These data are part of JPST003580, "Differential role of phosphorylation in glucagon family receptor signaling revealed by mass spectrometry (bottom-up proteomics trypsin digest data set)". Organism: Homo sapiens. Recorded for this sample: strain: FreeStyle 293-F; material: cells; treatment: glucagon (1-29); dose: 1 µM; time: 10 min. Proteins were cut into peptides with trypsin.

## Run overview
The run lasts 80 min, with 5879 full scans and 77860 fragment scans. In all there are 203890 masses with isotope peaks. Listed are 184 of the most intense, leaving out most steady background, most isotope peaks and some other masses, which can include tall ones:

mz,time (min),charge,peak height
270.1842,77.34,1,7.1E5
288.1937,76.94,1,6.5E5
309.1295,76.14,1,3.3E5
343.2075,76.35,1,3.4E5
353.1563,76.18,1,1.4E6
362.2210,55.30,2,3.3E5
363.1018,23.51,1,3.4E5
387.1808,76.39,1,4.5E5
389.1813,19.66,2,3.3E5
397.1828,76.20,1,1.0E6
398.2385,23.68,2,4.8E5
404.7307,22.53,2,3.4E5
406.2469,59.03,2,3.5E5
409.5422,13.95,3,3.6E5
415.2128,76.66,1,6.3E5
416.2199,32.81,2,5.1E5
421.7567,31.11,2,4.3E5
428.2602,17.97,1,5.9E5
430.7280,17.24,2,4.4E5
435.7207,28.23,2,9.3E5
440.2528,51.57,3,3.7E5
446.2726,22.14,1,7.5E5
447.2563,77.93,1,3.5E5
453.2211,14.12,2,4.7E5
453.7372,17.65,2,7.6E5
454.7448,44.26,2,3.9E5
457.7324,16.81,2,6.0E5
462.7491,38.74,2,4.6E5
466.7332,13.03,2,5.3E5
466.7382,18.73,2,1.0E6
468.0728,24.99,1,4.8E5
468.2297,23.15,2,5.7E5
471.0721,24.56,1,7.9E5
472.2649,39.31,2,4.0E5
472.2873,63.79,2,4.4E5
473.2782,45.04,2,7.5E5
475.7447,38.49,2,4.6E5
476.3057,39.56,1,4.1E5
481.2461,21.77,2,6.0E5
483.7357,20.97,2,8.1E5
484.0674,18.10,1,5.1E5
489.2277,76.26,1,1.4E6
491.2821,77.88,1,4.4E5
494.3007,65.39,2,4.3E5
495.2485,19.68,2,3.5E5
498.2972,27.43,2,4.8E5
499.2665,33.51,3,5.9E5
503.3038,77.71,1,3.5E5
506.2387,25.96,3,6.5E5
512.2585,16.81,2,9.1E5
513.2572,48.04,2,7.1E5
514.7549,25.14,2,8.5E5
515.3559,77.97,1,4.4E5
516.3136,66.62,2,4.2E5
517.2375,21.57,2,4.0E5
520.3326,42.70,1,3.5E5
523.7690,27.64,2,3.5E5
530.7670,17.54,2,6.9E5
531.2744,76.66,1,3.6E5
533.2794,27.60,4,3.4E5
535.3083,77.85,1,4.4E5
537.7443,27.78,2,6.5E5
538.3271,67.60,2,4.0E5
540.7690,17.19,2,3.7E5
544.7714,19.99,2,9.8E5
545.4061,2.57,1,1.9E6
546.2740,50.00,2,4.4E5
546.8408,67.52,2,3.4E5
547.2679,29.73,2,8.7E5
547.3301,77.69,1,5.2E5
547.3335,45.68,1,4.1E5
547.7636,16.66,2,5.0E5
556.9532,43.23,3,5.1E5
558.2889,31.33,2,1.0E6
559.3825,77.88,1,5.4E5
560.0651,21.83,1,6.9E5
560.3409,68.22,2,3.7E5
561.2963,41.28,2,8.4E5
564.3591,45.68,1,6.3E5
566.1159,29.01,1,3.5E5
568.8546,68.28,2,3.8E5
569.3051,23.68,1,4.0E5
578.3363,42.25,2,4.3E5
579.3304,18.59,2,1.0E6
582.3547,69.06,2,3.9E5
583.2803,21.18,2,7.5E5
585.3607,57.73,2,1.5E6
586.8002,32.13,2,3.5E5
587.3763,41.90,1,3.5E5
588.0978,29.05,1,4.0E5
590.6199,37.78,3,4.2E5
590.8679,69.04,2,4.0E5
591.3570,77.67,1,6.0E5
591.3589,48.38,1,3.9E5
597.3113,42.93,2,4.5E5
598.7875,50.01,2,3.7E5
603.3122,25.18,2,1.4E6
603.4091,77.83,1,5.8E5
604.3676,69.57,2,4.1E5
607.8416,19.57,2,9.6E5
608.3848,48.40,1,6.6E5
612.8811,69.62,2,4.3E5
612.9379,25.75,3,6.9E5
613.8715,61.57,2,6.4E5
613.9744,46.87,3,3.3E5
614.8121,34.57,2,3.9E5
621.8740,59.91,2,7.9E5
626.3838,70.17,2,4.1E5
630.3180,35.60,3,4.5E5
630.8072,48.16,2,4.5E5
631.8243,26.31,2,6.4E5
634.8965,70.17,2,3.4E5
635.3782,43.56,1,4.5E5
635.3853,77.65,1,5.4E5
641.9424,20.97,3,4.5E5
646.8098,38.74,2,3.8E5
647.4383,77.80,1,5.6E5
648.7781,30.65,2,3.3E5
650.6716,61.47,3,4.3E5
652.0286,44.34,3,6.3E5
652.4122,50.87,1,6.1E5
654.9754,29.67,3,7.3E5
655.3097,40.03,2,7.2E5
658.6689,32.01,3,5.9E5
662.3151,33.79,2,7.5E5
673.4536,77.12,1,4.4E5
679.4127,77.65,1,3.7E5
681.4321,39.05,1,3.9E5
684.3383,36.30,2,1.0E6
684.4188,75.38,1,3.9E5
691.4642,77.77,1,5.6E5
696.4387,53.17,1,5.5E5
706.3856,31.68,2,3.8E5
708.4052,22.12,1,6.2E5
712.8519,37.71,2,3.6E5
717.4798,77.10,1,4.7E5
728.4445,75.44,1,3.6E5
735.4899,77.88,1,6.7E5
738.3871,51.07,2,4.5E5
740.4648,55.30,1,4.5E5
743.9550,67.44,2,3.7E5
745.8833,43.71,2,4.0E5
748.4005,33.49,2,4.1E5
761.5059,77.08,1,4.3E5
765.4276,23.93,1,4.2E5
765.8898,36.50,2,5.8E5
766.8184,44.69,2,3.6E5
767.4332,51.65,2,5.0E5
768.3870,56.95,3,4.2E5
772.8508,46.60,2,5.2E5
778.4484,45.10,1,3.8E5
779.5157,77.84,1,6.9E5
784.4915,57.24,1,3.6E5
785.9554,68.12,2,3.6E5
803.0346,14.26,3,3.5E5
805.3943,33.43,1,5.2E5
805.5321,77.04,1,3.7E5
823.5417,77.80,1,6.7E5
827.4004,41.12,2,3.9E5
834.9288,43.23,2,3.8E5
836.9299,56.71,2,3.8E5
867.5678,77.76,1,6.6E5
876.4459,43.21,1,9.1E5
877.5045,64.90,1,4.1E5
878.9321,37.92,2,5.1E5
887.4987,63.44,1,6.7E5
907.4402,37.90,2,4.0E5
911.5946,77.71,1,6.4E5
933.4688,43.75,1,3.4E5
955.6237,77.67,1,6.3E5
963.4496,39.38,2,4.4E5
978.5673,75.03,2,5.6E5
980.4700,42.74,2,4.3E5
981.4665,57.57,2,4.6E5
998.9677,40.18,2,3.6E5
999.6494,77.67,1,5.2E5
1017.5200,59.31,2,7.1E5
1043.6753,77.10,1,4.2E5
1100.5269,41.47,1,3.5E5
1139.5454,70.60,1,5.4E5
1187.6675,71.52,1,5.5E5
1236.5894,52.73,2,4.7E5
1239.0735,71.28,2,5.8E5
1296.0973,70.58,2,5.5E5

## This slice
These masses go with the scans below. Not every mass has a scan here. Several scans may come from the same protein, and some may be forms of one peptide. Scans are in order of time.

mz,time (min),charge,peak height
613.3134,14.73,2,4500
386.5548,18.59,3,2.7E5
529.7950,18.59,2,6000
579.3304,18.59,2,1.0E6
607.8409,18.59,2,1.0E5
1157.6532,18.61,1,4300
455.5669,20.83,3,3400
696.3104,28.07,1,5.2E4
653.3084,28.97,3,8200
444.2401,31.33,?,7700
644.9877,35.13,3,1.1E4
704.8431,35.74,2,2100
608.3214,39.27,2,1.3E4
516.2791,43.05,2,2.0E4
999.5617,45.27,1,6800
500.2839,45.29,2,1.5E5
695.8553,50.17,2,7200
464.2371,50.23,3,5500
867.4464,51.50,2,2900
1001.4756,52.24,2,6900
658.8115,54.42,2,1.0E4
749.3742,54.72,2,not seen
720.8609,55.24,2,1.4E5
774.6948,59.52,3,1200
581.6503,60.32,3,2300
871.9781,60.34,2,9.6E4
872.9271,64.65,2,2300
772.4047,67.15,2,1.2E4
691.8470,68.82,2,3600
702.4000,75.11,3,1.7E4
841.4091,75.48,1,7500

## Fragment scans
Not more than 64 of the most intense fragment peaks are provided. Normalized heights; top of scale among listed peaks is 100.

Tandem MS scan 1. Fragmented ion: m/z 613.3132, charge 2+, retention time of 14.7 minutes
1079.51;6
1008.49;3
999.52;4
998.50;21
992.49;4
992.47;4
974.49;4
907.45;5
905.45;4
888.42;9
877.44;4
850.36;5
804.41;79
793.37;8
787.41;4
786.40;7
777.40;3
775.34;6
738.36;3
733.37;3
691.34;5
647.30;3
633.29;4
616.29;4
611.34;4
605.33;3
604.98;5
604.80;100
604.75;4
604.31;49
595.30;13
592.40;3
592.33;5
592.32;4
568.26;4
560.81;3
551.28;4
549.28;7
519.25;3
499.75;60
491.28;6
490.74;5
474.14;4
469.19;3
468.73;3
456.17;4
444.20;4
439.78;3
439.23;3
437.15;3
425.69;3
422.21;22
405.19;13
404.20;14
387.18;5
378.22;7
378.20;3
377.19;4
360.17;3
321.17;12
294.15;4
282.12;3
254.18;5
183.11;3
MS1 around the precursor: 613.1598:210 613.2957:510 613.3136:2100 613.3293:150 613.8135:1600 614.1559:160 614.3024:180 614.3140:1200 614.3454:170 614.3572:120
Rank 1: no confident match

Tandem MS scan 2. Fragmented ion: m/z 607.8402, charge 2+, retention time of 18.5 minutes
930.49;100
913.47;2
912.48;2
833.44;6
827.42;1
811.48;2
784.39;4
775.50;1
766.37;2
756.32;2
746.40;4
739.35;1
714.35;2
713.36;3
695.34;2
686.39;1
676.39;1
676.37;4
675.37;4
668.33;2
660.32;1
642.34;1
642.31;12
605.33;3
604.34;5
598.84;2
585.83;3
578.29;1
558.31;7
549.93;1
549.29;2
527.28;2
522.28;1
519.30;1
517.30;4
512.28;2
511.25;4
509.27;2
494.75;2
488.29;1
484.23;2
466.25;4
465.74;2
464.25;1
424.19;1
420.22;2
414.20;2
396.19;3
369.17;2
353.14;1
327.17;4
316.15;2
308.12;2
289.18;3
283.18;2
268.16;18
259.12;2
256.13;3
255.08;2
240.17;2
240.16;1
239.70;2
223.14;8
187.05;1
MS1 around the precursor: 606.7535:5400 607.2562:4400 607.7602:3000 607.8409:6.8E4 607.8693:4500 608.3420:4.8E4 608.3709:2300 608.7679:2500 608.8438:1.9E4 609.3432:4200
Rank 1: (cam)-VKPSAASIDAAK
Conf.: 50%
Could also be: VK(cam)PSAASIDAAK, 40%
From: Streptavidin (P22629, Streptomyces avidinii), a common contaminant
What each peak is under the best match:
mz,ion
289.18,y3
517.30,y5
604.34,y6
675.37,y7
746.40,y8
833.44,y9
930.49,y10
465.74,y10++
912.48,y10-H2O
913.47,y10-NH3
268.16,b2-NH3
598.84,parent-H2O++
256.13,internal PSA
327.17,internal PSAA
414.20,internal PSAAS
527.28,internal PSAASI

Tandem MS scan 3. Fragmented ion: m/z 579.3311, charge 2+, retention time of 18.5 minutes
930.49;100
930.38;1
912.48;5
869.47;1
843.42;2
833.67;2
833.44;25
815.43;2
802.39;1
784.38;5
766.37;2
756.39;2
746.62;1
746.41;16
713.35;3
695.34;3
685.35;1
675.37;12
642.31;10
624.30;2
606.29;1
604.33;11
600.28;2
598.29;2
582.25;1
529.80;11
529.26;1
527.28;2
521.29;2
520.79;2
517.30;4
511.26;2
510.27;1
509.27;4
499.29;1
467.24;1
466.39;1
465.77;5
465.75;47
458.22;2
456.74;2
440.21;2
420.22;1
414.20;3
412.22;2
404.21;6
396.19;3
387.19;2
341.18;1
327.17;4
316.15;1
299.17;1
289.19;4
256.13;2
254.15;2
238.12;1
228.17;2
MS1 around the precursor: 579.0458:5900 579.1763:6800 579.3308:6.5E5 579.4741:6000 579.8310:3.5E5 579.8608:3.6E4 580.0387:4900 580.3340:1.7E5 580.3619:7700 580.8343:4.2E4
Rank 1: VKPSAASIDAAK
Conf.: 99%
From: Streptavidin (P22629, Streptomyces avidinii), a common contaminant
What each peak is:
mz,ion
289.19,y3
404.21,y4
517.30,y5
604.33,y6
675.37,y7
746.41,y8
833.44,y9
930.49,y10
465.75,y10++
529.80,y11++
228.17,b2
869.47,b9
387.19,y4-NH3
499.29,y5-H2O
815.43,y9-H2O
912.48,y10-H2O
456.74,y10-H2O++
520.79,y11-H2O++
521.29,y11-NH3++
238.12,internal PSA-H2O
256.13,internal PSA
316.15,internal SID
327.17,internal PSAA
414.20,internal PSAAS
527.28,internal PSAASI

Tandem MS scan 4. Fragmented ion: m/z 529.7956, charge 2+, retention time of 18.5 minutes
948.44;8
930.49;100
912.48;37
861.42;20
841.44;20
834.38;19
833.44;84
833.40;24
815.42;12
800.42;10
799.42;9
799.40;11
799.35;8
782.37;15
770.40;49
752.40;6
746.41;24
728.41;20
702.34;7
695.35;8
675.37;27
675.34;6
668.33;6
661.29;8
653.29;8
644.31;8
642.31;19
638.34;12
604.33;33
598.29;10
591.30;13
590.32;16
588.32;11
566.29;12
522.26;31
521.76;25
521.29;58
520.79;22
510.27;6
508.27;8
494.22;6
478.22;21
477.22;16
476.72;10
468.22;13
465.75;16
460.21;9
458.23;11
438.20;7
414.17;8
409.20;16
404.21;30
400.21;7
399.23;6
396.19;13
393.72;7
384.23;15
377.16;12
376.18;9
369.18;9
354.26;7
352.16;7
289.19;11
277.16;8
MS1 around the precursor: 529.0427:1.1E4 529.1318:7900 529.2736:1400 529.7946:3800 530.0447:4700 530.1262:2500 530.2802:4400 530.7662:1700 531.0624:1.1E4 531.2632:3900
Against scan 3, the neutral mass is about 99.07 Da lighter. The two peak together, so the shorter may have broken off the longer in the ion source. Shared peaks include that scan's y3, y4, y6, y7, y8, y9, y10 and y10++. Moved by the same mass: that scan's b9 to 770.40 (b8 here).
Rank 1: KPSAASIDAAK
Conf.: 99%
From: Streptavidin (P22629, Streptomyces avidinii), a common contaminant
What each peak is:
mz,ion
289.19,y3
404.21,y4
604.33,y6
675.37,y7
746.41,y8
833.44,y9
930.49,y10
465.75,y10++
384.23,b4
770.40,b8
841.44,b9
912.48,b10
728.41,y8-H2O
815.42,y9-H2O
638.34,b7-NH3
752.40,b8-H2O
520.79,parent-H2O++
521.29,parent-NH3++

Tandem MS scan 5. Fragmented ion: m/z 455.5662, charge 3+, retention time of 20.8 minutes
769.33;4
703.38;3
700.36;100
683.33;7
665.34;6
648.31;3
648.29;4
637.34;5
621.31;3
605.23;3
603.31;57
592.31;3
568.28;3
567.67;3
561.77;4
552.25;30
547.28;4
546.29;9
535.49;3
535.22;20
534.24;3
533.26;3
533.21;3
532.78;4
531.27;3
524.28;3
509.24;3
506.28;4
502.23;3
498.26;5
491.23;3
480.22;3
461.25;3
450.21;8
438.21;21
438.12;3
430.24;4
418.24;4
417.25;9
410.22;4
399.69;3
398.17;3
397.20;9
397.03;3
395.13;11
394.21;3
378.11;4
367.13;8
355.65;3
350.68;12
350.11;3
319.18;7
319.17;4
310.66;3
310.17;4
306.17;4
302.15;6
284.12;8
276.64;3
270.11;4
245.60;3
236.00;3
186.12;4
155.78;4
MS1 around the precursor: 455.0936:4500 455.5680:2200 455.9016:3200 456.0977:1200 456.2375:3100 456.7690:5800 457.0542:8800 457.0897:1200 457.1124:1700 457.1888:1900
Rank 1: (cam)-KDHNIPGELER
Conf.: 85%
From: Myosin-10 (MYH10, P35580)
What each peak is:
mz,ion
417.25,y3
546.29,y4
603.31,y5
700.36,y6
350.68,y6++
532.78,y9++
186.12,b1
438.21,b3
552.25,b4
665.34,b5
531.27,b9++
683.33,y6-NH3
284.12,b2-NH3
534.24,b4-H2O
535.22,b4-NH3
648.31,b5-NH3
410.22,a3
637.34,a5
480.22,internal DHNI

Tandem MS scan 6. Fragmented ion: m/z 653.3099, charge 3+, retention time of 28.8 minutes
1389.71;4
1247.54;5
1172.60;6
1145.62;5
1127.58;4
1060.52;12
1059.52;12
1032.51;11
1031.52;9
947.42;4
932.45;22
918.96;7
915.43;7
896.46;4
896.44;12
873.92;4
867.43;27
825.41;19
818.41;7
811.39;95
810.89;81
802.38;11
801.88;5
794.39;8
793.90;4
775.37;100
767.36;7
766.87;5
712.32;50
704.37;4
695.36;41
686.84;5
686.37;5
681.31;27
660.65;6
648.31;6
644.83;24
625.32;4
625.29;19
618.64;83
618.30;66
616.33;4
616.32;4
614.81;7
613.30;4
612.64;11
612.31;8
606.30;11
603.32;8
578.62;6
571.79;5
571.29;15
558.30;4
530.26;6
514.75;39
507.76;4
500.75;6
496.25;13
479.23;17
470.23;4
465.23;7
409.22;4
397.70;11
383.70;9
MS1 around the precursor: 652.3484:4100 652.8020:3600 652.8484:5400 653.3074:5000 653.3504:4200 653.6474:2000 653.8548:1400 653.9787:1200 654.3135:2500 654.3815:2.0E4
Rank 1: (cam)-HEMPPHIYAISESAYR
Conf.: 25%
Could also be: HEMPPH(cam)IYAISESAYR, 25%; H(cam)EMPPHIYAISESAYR, 10%
From: Myosin-10 (MYH10, P35580), if the peptide is right
What each peak is under the best match:
mz,ion
409.22,y3
496.25,y4
625.29,y5
712.32,y6
825.41,y7
896.44,y8
1059.52,y9
530.26,y9++
1172.60,y10
775.37,b13++
810.89,b14++
479.23,y4-NH3
1389.71,y12-NH3
873.92,y15-NH3++
614.81,b10-H2O++
801.88,b14-H2O++
811.39,b14++ isotope
1060.52,y9 isotope

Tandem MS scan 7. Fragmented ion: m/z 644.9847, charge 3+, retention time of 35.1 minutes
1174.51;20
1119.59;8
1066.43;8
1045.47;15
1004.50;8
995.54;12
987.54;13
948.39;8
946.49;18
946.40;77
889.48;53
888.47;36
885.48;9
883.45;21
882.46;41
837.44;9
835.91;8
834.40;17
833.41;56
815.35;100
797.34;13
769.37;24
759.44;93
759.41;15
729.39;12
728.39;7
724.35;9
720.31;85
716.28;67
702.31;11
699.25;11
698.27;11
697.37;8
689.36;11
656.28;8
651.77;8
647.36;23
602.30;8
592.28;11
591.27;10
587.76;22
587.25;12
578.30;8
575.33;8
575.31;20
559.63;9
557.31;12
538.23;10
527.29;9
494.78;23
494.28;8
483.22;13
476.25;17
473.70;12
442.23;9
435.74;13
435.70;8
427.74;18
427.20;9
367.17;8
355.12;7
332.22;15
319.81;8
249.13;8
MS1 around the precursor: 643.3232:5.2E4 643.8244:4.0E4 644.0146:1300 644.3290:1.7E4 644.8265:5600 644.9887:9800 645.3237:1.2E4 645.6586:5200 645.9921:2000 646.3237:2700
Rank 1: EERGDEVMVELAENGKK
Conf.: 99%
From: Myosin-10 (MYH10, P35580)
What each peak is:
mz,ion
332.22,y3
575.31,y5
759.44,y7
888.47,y8
987.54,y9
494.28,y9++
587.25,b5
716.28,b6
815.35,b7
946.40,b8
473.70,b8++
1045.47,b9
1174.51,b10
587.76,b10++
557.31,y5-H2O
435.74,y8-H2O++
698.27,b6-H2O
699.25,b6-NH3
797.34,b7-H2O

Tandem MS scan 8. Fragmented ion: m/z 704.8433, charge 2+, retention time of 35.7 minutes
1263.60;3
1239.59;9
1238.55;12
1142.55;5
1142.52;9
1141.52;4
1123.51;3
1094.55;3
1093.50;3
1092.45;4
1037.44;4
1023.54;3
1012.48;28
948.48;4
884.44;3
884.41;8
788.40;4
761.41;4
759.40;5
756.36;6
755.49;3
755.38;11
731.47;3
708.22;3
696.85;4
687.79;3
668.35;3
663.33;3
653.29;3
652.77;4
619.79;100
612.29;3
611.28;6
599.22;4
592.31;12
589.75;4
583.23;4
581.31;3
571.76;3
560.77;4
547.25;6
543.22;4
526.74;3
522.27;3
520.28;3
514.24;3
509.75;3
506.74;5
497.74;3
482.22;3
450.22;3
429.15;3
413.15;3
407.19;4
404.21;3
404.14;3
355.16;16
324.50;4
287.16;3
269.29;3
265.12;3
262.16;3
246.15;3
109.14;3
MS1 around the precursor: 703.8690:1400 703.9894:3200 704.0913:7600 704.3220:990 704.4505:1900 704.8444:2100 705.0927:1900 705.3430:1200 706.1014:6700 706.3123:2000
Rank 1: GIPEQEYSC(cam)VVK
Conf.: 99%
From: Proliferating cell nuclear antigen (PCNA, P12004)
What each peak is:
mz,ion
592.31,y5
755.38,y6
884.41,y7
1012.48,y8
506.74,y8++
1141.52,y9
1238.55,y10
619.79,y10++
497.74,y8-H2O++
1123.51,y9-H2O
611.28,y10-NH3++

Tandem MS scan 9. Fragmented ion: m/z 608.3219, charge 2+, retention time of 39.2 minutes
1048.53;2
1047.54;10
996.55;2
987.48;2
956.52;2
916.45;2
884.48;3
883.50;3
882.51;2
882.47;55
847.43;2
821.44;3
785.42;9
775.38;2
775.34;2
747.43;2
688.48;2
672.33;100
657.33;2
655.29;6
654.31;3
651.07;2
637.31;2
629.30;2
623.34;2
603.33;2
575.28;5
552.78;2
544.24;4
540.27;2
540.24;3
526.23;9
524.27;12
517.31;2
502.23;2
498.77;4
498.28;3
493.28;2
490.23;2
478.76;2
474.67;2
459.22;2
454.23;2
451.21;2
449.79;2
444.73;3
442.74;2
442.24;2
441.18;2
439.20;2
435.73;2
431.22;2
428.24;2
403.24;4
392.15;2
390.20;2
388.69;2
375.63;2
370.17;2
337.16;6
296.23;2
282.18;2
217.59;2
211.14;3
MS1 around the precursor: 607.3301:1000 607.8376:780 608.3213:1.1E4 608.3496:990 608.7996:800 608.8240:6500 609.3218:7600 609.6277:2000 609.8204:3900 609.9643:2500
Rank 1: GYIPIPGQQDK
Conf.: 99%
From: Myosin-10 (MYH10, P35580)
What each peak is:
mz,ion
390.20,y3
575.28,y5
672.33,y6
785.42,y7
882.47,y8
498.28,y9++
431.22,b4
654.31,y6-H2O
655.29,y6-NH3
211.14,internal IP
526.23,internal PGQQD

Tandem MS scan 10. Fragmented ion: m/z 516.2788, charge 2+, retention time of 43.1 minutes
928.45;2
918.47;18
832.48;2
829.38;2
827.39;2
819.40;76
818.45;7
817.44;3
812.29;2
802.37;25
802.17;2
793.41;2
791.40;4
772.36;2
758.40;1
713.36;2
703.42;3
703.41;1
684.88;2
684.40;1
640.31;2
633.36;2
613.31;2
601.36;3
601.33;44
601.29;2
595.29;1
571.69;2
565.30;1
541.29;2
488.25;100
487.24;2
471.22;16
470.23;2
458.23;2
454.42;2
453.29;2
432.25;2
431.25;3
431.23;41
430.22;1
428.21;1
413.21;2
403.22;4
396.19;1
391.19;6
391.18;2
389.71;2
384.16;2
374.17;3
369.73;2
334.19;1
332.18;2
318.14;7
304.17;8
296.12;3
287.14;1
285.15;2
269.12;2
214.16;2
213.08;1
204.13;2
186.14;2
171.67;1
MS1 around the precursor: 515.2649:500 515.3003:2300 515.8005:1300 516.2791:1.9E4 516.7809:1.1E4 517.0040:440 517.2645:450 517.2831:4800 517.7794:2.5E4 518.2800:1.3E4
Rank 1: LVW(diox)IPSER
Conf.: 90%
From: Myosin-10 (MYH10, P35580)
What each peak is:
mz,ion
304.17,y2
391.19,y3
488.25,y4
601.33,y5
819.40,y6
918.47,y7
431.23,b3
374.17,y3-NH3
470.23,y4-H2O
471.22,y4-NH3
802.37,y6-NH3
413.21,b3-H2O
318.14,internal VW(diox)

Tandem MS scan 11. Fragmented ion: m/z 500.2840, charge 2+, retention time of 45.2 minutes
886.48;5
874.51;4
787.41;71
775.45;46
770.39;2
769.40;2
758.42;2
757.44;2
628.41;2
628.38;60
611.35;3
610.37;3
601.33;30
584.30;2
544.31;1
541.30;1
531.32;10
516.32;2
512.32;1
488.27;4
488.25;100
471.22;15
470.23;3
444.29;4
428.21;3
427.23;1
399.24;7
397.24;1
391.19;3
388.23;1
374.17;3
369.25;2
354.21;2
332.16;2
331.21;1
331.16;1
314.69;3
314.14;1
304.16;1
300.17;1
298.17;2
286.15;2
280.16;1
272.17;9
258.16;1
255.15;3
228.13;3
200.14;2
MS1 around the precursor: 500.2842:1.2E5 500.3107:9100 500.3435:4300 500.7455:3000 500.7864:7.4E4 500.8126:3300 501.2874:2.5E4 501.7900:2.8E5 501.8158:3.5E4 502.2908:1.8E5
Compared with scan 10, the neutral mass is about 31.99 Da lighter. Shared peaks include that scan's y2, y3, y4 and y5. Moved by the same mass: that scan's b3 to 399.24, y6 to 787.41, y7 to 886.48.
Rank 1: LVWIPSER
Conf.: 99%
From: Myosin-10 (MYH10, P35580)
What each peak is:
mz,ion
304.16,y2
391.19,y3
488.25,y4
601.33,y5
787.41,y6
886.48,y7
399.24,b3
512.32,b4
286.15,y2-H2O
374.17,y3-NH3
470.23,y4-H2O
471.22,y4-NH3
584.30,y5-NH3
769.40,y6-H2O
770.39,y6-NH3
298.17,internal IPS
314.14,internal PSE

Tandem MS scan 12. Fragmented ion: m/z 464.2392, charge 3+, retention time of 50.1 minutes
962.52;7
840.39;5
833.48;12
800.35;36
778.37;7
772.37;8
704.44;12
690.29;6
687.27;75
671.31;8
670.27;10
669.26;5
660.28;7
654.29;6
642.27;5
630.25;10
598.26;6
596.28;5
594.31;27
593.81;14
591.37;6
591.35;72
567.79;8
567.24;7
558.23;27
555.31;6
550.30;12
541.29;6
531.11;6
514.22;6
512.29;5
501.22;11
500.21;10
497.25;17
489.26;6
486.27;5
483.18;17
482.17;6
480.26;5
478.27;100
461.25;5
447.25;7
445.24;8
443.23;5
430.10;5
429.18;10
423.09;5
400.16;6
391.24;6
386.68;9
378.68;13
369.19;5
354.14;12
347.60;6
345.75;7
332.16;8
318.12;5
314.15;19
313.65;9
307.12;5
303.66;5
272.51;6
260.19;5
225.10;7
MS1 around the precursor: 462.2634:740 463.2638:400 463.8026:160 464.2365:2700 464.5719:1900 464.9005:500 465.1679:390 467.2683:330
Rank 1: GFSHEEILSMLK
Conf.: 99%
From: Myosin-10 (MYH10, P35580)
What each peak is:
mz,ion
391.24,y3
478.27,y4
591.35,y5
704.44,y6
833.48,y7
962.52,y8
550.30,y9++
593.81,y10++
429.18,b4
558.23,b5
687.27,b6
800.35,b7
541.29,y9-H2O++
669.26,b6-H2O
225.10,internal SH
314.15,internal LSM-H2O
332.16,internal LSM
354.14,internal SHE
483.18,internal SHEE

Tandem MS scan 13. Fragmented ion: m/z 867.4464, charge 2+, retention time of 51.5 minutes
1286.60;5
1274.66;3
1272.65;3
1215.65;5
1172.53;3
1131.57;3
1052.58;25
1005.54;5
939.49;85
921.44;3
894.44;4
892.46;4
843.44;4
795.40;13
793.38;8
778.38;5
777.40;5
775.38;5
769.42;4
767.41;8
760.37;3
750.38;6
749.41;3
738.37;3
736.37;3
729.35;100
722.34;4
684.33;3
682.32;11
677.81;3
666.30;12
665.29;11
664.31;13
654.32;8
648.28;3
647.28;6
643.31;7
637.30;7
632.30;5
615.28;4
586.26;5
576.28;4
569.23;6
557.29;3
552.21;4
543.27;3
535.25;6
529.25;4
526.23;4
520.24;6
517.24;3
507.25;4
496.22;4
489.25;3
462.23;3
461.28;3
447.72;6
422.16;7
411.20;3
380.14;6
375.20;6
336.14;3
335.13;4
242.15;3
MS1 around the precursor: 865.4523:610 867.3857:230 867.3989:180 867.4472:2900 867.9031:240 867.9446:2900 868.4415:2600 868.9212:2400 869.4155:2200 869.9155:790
Rank 1: FLSNGYIPIPGQQD(cam)K
Conf.: 65%
From: Myosin-10 (MYH10, P35580), if the peptide is right
What each peak is:
mz,ion
632.30,y5
729.35,y6
939.49,y8
1052.58,y9
1215.65,y10
1272.65,y11
462.23,b4
682.32,b6
795.40,b7
892.46,b8
1005.54,b9
615.28,y5-NH3
664.31,b6-H2O
665.29,b6-NH3
777.40,b7-H2O
778.38,b7-NH3
654.32,a6
767.41,a7

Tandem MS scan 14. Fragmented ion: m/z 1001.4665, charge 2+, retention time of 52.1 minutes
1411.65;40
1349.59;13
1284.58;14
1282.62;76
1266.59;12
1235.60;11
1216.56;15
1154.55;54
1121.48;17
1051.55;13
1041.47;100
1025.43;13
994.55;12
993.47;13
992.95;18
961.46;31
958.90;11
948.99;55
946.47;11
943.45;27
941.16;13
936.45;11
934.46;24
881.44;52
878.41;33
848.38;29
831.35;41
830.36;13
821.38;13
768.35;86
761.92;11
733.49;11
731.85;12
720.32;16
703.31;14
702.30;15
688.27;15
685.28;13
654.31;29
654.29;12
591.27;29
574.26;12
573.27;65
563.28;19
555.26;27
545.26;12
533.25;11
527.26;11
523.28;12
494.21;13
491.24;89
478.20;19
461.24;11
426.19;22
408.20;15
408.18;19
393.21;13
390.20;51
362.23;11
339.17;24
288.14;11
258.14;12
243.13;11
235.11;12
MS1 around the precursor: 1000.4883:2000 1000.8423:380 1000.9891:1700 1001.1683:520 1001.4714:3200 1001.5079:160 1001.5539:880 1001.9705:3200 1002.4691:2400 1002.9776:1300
Rank 1: ELNSFEQLC(cam)INYTNEK
Conf.: 99%
From: Myosin-10 (MYH10, P35580)
What each peak is:
mz,ion
390.20,y3
491.24,y4
654.31,y5
768.35,y6
881.44,y7
1041.47,y8
1154.55,y9
1282.62,y10
1411.65,y11
243.13,b2
591.27,b5
720.32,b6
848.38,b7
961.46,b8
1121.48,b9
258.14,y2-H2O
339.17,b3-H2O
426.19,b4-H2O
573.27,b5-H2O
574.26,b5-NH3
702.30,b6-H2O
830.36,b7-H2O
831.35,b7-NH3
943.45,b8-H2O
1216.56,b10-H2O
563.28,a5
992.95,parent-NH3++
235.11,internal SF
478.20,internal NSFE

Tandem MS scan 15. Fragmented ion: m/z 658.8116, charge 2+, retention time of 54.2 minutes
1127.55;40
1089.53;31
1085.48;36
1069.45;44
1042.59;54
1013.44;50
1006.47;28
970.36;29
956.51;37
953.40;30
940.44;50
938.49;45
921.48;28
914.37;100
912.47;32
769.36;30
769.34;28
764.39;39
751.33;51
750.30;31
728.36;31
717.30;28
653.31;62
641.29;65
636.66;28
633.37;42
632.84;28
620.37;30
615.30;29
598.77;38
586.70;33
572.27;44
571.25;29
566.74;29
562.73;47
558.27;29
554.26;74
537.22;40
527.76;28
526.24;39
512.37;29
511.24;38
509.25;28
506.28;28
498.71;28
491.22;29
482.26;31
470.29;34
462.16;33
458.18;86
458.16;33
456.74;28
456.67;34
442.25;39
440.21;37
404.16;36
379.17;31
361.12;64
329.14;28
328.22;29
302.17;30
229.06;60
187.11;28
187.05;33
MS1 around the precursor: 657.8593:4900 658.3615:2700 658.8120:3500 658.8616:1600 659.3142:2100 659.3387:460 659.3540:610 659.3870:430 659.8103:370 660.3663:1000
Rank 1: NMDPLNDNVATL
Conf.: 70%
From: Myosin-10 (MYH10, P35580), if the peptide is right
What each peak is:
mz,ion
956.51,y9
361.12,b3
458.16,b4
571.25,b5
914.37,b8
1013.44,b9
615.30,y6-NH3
728.36,y7-H2O
938.49,y9-H2O
229.06,b2-NH3

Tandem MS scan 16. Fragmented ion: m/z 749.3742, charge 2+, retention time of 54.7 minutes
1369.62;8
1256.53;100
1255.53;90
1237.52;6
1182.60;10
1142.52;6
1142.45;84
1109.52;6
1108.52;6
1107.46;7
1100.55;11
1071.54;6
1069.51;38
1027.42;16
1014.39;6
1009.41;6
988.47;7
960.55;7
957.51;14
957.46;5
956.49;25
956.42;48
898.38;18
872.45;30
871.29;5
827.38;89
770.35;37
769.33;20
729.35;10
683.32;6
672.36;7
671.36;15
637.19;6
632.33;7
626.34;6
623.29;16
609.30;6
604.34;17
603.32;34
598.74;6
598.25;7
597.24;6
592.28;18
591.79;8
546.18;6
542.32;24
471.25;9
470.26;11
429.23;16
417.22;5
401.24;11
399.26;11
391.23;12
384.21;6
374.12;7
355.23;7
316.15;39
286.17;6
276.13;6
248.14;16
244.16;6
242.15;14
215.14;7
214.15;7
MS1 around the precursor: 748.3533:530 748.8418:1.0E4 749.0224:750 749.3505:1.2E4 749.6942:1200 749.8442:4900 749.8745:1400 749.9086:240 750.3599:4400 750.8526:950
Rank 1: no reliable match

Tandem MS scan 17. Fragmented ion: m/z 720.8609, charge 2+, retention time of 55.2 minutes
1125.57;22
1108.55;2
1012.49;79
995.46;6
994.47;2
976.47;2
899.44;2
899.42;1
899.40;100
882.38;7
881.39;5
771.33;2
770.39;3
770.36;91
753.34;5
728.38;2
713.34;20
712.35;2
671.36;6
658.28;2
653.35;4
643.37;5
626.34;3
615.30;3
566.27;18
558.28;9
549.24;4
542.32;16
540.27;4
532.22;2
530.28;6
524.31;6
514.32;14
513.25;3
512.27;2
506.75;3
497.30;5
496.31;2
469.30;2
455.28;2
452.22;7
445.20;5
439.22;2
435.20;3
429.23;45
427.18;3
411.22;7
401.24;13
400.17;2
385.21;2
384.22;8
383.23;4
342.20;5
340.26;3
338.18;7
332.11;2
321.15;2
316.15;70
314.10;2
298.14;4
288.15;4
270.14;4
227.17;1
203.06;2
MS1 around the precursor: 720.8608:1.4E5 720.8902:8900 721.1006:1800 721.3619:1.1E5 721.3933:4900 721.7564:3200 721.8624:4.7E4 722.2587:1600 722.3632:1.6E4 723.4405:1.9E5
Rank 1: SDLLLEGFNNYR
Conf.: 99%
From: Myosin-10 (MYH10, P35580)
What each peak is:
mz,ion
338.18,y2
452.22,y3
566.27,y4
713.34,y5
770.36,y6
899.40,y7
1012.49,y8
506.75,y8++
1125.57,y9
203.06,b2
316.15,b3
429.23,b4
542.32,b5
671.36,b6
728.38,b7
321.15,y2-NH3
435.20,y3-NH3
549.24,y4-NH3
753.34,y6-NH3
881.39,y7-H2O
882.38,y7-NH3
994.47,y8-H2O
995.46,y8-NH3
1108.55,y9-NH3
298.14,b3-H2O
411.22,b4-H2O
524.31,b5-H2O
653.35,b6-H2O
288.15,a3
401.24,a4
514.32,a5
643.37,a6
712.35,parent-NH3++
227.17,internal LL
340.26,internal LLL
342.20,internal DLL
455.28,internal DLLL
469.30,internal LLLE

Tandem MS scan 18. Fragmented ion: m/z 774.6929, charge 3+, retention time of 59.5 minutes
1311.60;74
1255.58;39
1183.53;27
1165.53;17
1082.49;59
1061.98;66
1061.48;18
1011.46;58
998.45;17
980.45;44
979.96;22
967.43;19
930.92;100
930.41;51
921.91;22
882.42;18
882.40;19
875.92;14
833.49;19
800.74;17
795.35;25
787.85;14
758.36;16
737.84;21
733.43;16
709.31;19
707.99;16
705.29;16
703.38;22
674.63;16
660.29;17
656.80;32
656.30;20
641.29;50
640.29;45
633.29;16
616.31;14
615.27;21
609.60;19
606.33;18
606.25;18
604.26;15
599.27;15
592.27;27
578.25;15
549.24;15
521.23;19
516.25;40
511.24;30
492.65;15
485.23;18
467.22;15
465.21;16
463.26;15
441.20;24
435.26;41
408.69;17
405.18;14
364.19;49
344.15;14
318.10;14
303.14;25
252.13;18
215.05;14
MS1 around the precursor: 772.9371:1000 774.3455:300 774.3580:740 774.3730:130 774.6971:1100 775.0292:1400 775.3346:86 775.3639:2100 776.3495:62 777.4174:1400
Rank 1: SIYVGNVDYGATAEELEAHFH
Conf.: 99%
From: Polyadenylate-binding protein 2 (PABPN1, Q86U42) (or a close relative)
What each peak is:
mz,ion
303.14,y2
511.24,y4
640.29,y5
882.42,y7
1011.46,y8
1082.49,y9
1183.53,y10
592.27,y10++
656.30,y12++
737.84,y13++
795.35,y14++
930.41,y17++
979.96,y18++
1061.48,y19++
707.99,y19+++
364.19,b3
463.26,b4
1311.60,b13
1165.53,y10-H2O
921.91,y17-NH3++
616.31,b6-H2O
435.26,a4
656.80,y12++ isotope
930.92,y17++ isotope
980.45,y18++ isotope

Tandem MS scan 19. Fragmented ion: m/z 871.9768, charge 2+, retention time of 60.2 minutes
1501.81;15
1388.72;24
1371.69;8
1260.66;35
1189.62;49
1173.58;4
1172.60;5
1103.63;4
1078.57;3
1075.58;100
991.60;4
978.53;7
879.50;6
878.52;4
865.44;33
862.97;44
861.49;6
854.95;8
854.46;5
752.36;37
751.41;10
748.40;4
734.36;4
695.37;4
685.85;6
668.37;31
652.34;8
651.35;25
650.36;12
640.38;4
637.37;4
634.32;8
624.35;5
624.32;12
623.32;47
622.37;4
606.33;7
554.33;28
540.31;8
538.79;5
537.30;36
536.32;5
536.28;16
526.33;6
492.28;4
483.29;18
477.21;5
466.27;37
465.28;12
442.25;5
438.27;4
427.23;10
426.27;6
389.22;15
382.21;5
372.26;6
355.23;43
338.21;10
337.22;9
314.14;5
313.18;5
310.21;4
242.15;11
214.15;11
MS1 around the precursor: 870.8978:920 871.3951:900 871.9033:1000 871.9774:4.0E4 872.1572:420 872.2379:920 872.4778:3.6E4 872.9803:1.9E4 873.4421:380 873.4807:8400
Rank 1: QLLQANPILESFGNAK
Conf.: 99%
From: Myosin-10 (MYH10, P35580)
What each peak is:
mz,ion
389.22,y4
536.28,y5
623.32,y6
752.36,y7
865.44,y8
978.53,y9
1075.58,y10
1189.62,y11
1260.66,y12
1388.72,y13
1501.81,y14
751.41,y14++
242.15,b2
355.23,b3
483.29,b4
554.33,b5
668.37,b6
878.52,b8
991.60,b9
1172.60,y11-NH3
1371.69,y13-NH3
685.85,y13-H2O++
337.22,b3-H2O
338.21,b3-NH3
465.28,b4-H2O
466.27,b4-NH3
536.32,b5-H2O
537.30,b5-NH3
650.36,b6-H2O
651.35,b6-NH3
748.40,b7-NH3
861.49,b8-NH3
214.15,a2
640.38,a6
862.97,parent-H2O++
426.27,internal LLQA
427.23,internal LQAN
438.27,internal NPIL

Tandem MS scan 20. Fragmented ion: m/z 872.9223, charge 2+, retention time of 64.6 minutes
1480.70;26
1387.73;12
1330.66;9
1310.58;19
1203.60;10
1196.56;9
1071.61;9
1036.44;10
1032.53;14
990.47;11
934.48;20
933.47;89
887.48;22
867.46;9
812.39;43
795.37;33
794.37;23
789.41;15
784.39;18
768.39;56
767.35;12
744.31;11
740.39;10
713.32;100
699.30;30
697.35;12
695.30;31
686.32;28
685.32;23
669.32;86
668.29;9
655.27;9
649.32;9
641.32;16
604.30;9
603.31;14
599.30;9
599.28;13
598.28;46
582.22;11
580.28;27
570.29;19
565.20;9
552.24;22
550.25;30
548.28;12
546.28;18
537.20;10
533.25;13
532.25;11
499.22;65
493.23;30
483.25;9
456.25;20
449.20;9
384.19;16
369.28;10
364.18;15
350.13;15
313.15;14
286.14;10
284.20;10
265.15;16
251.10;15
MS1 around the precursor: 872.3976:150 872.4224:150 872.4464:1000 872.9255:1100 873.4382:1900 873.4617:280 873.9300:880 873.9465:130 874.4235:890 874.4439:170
Rank 1: SYIEGYVPSQADVAVF
Conf.: 99%
From: Elongation factor 1-beta (EEF1B2, P24534)
What each peak is:
mz,ion
265.15,y2
933.47,y9
1032.53,y10
251.10,b2
364.18,b3
493.23,b4
550.25,b5
713.32,b6
812.39,b7
1310.58,b12
1480.70,b14
603.31,y6-H2O
695.30,b6-H2O
794.37,b7-H2O
685.32,a6
784.39,a7
350.13,internal EGY
384.19,internal PSQA
499.22,internal PSQAD
598.28,internal PSQADV

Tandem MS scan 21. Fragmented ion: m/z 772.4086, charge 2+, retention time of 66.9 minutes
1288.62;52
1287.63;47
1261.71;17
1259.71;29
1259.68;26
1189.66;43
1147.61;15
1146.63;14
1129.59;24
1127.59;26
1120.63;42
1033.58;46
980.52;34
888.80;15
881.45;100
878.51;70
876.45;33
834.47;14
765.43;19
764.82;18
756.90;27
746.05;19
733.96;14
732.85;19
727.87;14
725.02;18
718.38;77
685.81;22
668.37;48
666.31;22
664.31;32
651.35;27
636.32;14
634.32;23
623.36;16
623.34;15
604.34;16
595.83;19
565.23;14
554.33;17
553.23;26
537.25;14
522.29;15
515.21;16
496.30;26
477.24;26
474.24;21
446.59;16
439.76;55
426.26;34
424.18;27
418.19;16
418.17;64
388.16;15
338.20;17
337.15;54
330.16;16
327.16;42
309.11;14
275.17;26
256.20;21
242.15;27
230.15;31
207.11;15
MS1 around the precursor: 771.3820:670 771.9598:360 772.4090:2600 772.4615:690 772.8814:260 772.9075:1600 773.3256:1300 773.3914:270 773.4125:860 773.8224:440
Against scan 19, the neutral mass is about 199.14 Da lighter. The peaks in common include scan 19's b2, b5, b6 and b8. Shifted by that mass: scan 19's y5 to 337.15 (y3 here), y6 to 424.18 (y4 here), y7 to 553.23 (y5 here), y8 to 666.31 (y6 here), y10 to 876.45 (y8 here).
Rank 1: QLLQANPILESFGN
Conf.: 99%
From: Myosin-10 (MYH10, P35580)
What each peak is:
mz,ion
337.15,y3
424.18,y4
553.23,y5
666.31,y6
876.45,y8
242.15,b2
554.33,b5
668.37,b6
765.43,b7
878.51,b8
1120.63,b10
338.20,b3-NH3
651.35,b6-NH3
1189.66,b11-H2O
330.16,internal LES
477.24,internal LESF

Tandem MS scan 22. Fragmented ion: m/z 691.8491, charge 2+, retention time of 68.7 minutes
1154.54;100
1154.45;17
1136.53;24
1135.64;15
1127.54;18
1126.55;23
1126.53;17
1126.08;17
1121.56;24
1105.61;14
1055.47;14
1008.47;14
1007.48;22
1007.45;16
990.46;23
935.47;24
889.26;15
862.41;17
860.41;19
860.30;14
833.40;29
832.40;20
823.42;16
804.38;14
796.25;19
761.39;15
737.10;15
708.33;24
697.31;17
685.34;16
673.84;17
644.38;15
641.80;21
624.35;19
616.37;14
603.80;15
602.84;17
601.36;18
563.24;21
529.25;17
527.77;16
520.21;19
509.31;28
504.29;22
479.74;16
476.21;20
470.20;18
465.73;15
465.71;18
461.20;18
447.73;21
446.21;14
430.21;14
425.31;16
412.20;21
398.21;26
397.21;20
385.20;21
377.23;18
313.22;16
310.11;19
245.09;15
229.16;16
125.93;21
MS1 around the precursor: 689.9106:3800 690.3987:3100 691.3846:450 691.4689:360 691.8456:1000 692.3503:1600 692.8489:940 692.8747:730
Rank 1: FNSVAGHFFFPL
Conf.: 55%
From: Telomere length regulation protein TEL2 homolog (TELO2, Q9Y4R8), if the peptide is right
What each peak is:
mz,ion
229.16,y2
935.47,y8
1121.56,y10
860.41,b8
1007.48,b9
1154.54,b10
245.09,b2-NH3
430.21,b4-H2O
990.46,b9-NH3
1136.53,b10-H2O
1126.55,a10

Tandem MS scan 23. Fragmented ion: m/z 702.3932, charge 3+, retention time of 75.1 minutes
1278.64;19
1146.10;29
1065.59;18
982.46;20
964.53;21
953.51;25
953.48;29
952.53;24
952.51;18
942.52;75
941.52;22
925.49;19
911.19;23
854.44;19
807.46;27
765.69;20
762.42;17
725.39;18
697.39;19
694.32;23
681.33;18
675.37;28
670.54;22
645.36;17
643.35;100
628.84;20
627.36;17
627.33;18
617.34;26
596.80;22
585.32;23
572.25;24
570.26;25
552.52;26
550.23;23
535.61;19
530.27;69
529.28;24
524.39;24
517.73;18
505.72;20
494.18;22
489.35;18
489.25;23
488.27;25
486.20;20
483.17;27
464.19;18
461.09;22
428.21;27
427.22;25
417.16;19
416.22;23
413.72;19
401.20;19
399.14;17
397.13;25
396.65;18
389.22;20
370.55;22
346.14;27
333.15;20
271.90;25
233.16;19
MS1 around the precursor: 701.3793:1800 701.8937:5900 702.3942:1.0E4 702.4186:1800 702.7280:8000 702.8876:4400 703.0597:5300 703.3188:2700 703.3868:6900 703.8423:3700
Rank 1: LTGENPLQVLVNAIINSGPR
Conf.: 90%
From: Small ribosomal subunit protein uS7 (RPS5, P46782)
What each peak is:
mz,ion
530.27,y5
643.35,y6
941.52,y9
401.20,b4
725.39,b7
952.51,b9
1065.59,b10
697.39,a7

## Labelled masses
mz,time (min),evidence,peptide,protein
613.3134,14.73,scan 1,unlabelled,-
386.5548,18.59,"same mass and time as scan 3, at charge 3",VKPSAASIDAAK,"Streptavidin (P22629) of Streptomyces avidinii, a contaminant"
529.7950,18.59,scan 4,KPSAASIDAAK,"Streptavidin (P22629) of Streptomyces avidinii, a contaminant"
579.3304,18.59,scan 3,VKPSAASIDAAK,"Streptavidin (P22629) of Streptomyces avidinii, a contaminant"
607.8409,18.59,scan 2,(cam)-VKPSAASIDAAK (site uncertain),"Streptavidin (P22629) of Streptomyces avidinii, a contaminant"
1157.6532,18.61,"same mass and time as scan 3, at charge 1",VKPSAASIDAAK,"Streptavidin (P22629) of Streptomyces avidinii, a contaminant"
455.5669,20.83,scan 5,(cam)-KDHNIPGELER,MYH10
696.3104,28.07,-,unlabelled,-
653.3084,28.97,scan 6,(cam)-HEMPPHIYAISESAYR (only a guess),"MYH10, if the peptide is right"
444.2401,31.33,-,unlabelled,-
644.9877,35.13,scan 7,EERGDEVMVELAENGKK,MYH10
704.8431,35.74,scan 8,GIPEQEYSC(cam)VVK,PCNA
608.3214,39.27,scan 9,GYIPIPGQQDK,MYH10
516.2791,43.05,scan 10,LVW(diox)IPSER,MYH10
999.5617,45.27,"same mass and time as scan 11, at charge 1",LVWIPSER,MYH10
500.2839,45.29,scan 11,LVWIPSER,MYH10
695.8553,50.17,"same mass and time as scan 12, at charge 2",GFSHEEILSMLK,MYH10
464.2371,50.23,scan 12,GFSHEEILSMLK,MYH10
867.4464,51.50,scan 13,FLSNGYIPIPGQQD(cam)K (uncertain),"MYH10, if the peptide is right"
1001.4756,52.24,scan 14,ELNSFEQLC(cam)INYTNEK,MYH10
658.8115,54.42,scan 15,NMDPLNDNVATL (uncertain),"MYH10, if the peptide is right"
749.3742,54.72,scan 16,unlabelled,-
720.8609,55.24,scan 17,SDLLLEGFNNYR,MYH10
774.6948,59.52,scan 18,SIYVGNVDYGATAEELEAHFH,PABPN1 (or a close relative)
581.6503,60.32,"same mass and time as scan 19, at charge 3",QLLQANPILESFGNAK,MYH10
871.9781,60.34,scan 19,QLLQANPILESFGNAK,MYH10
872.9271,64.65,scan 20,SYIEGYVPSQADVAVF,EEF1B2
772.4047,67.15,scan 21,QLLQANPILESFGN,MYH10
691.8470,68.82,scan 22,FNSVAGHFFFPL (uncertain),"TELO2, if the peptide is right"
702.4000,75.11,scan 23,LTGENPLQVLVNAIINSGPR,RPS5
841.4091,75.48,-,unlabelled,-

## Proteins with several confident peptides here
- Scans 2, 3 and 4: 2 peptides of Streptavidin (P22629, Streptomyces avidinii), a common contaminant. These scans cover residues 157-168 of its 183 residues.
- Scans 5, 7, 9, 10, 11, 12, 14, 17, 19 and 21: 9 peptides of Myosin-10 (MYH10, P35580). These scans cover residues 35-42, 52-68, 206-232, 297-308, 313-323, 337-348 and 467-482 of its 1976 residues. Scans 6, 13 and 15 may belong here too.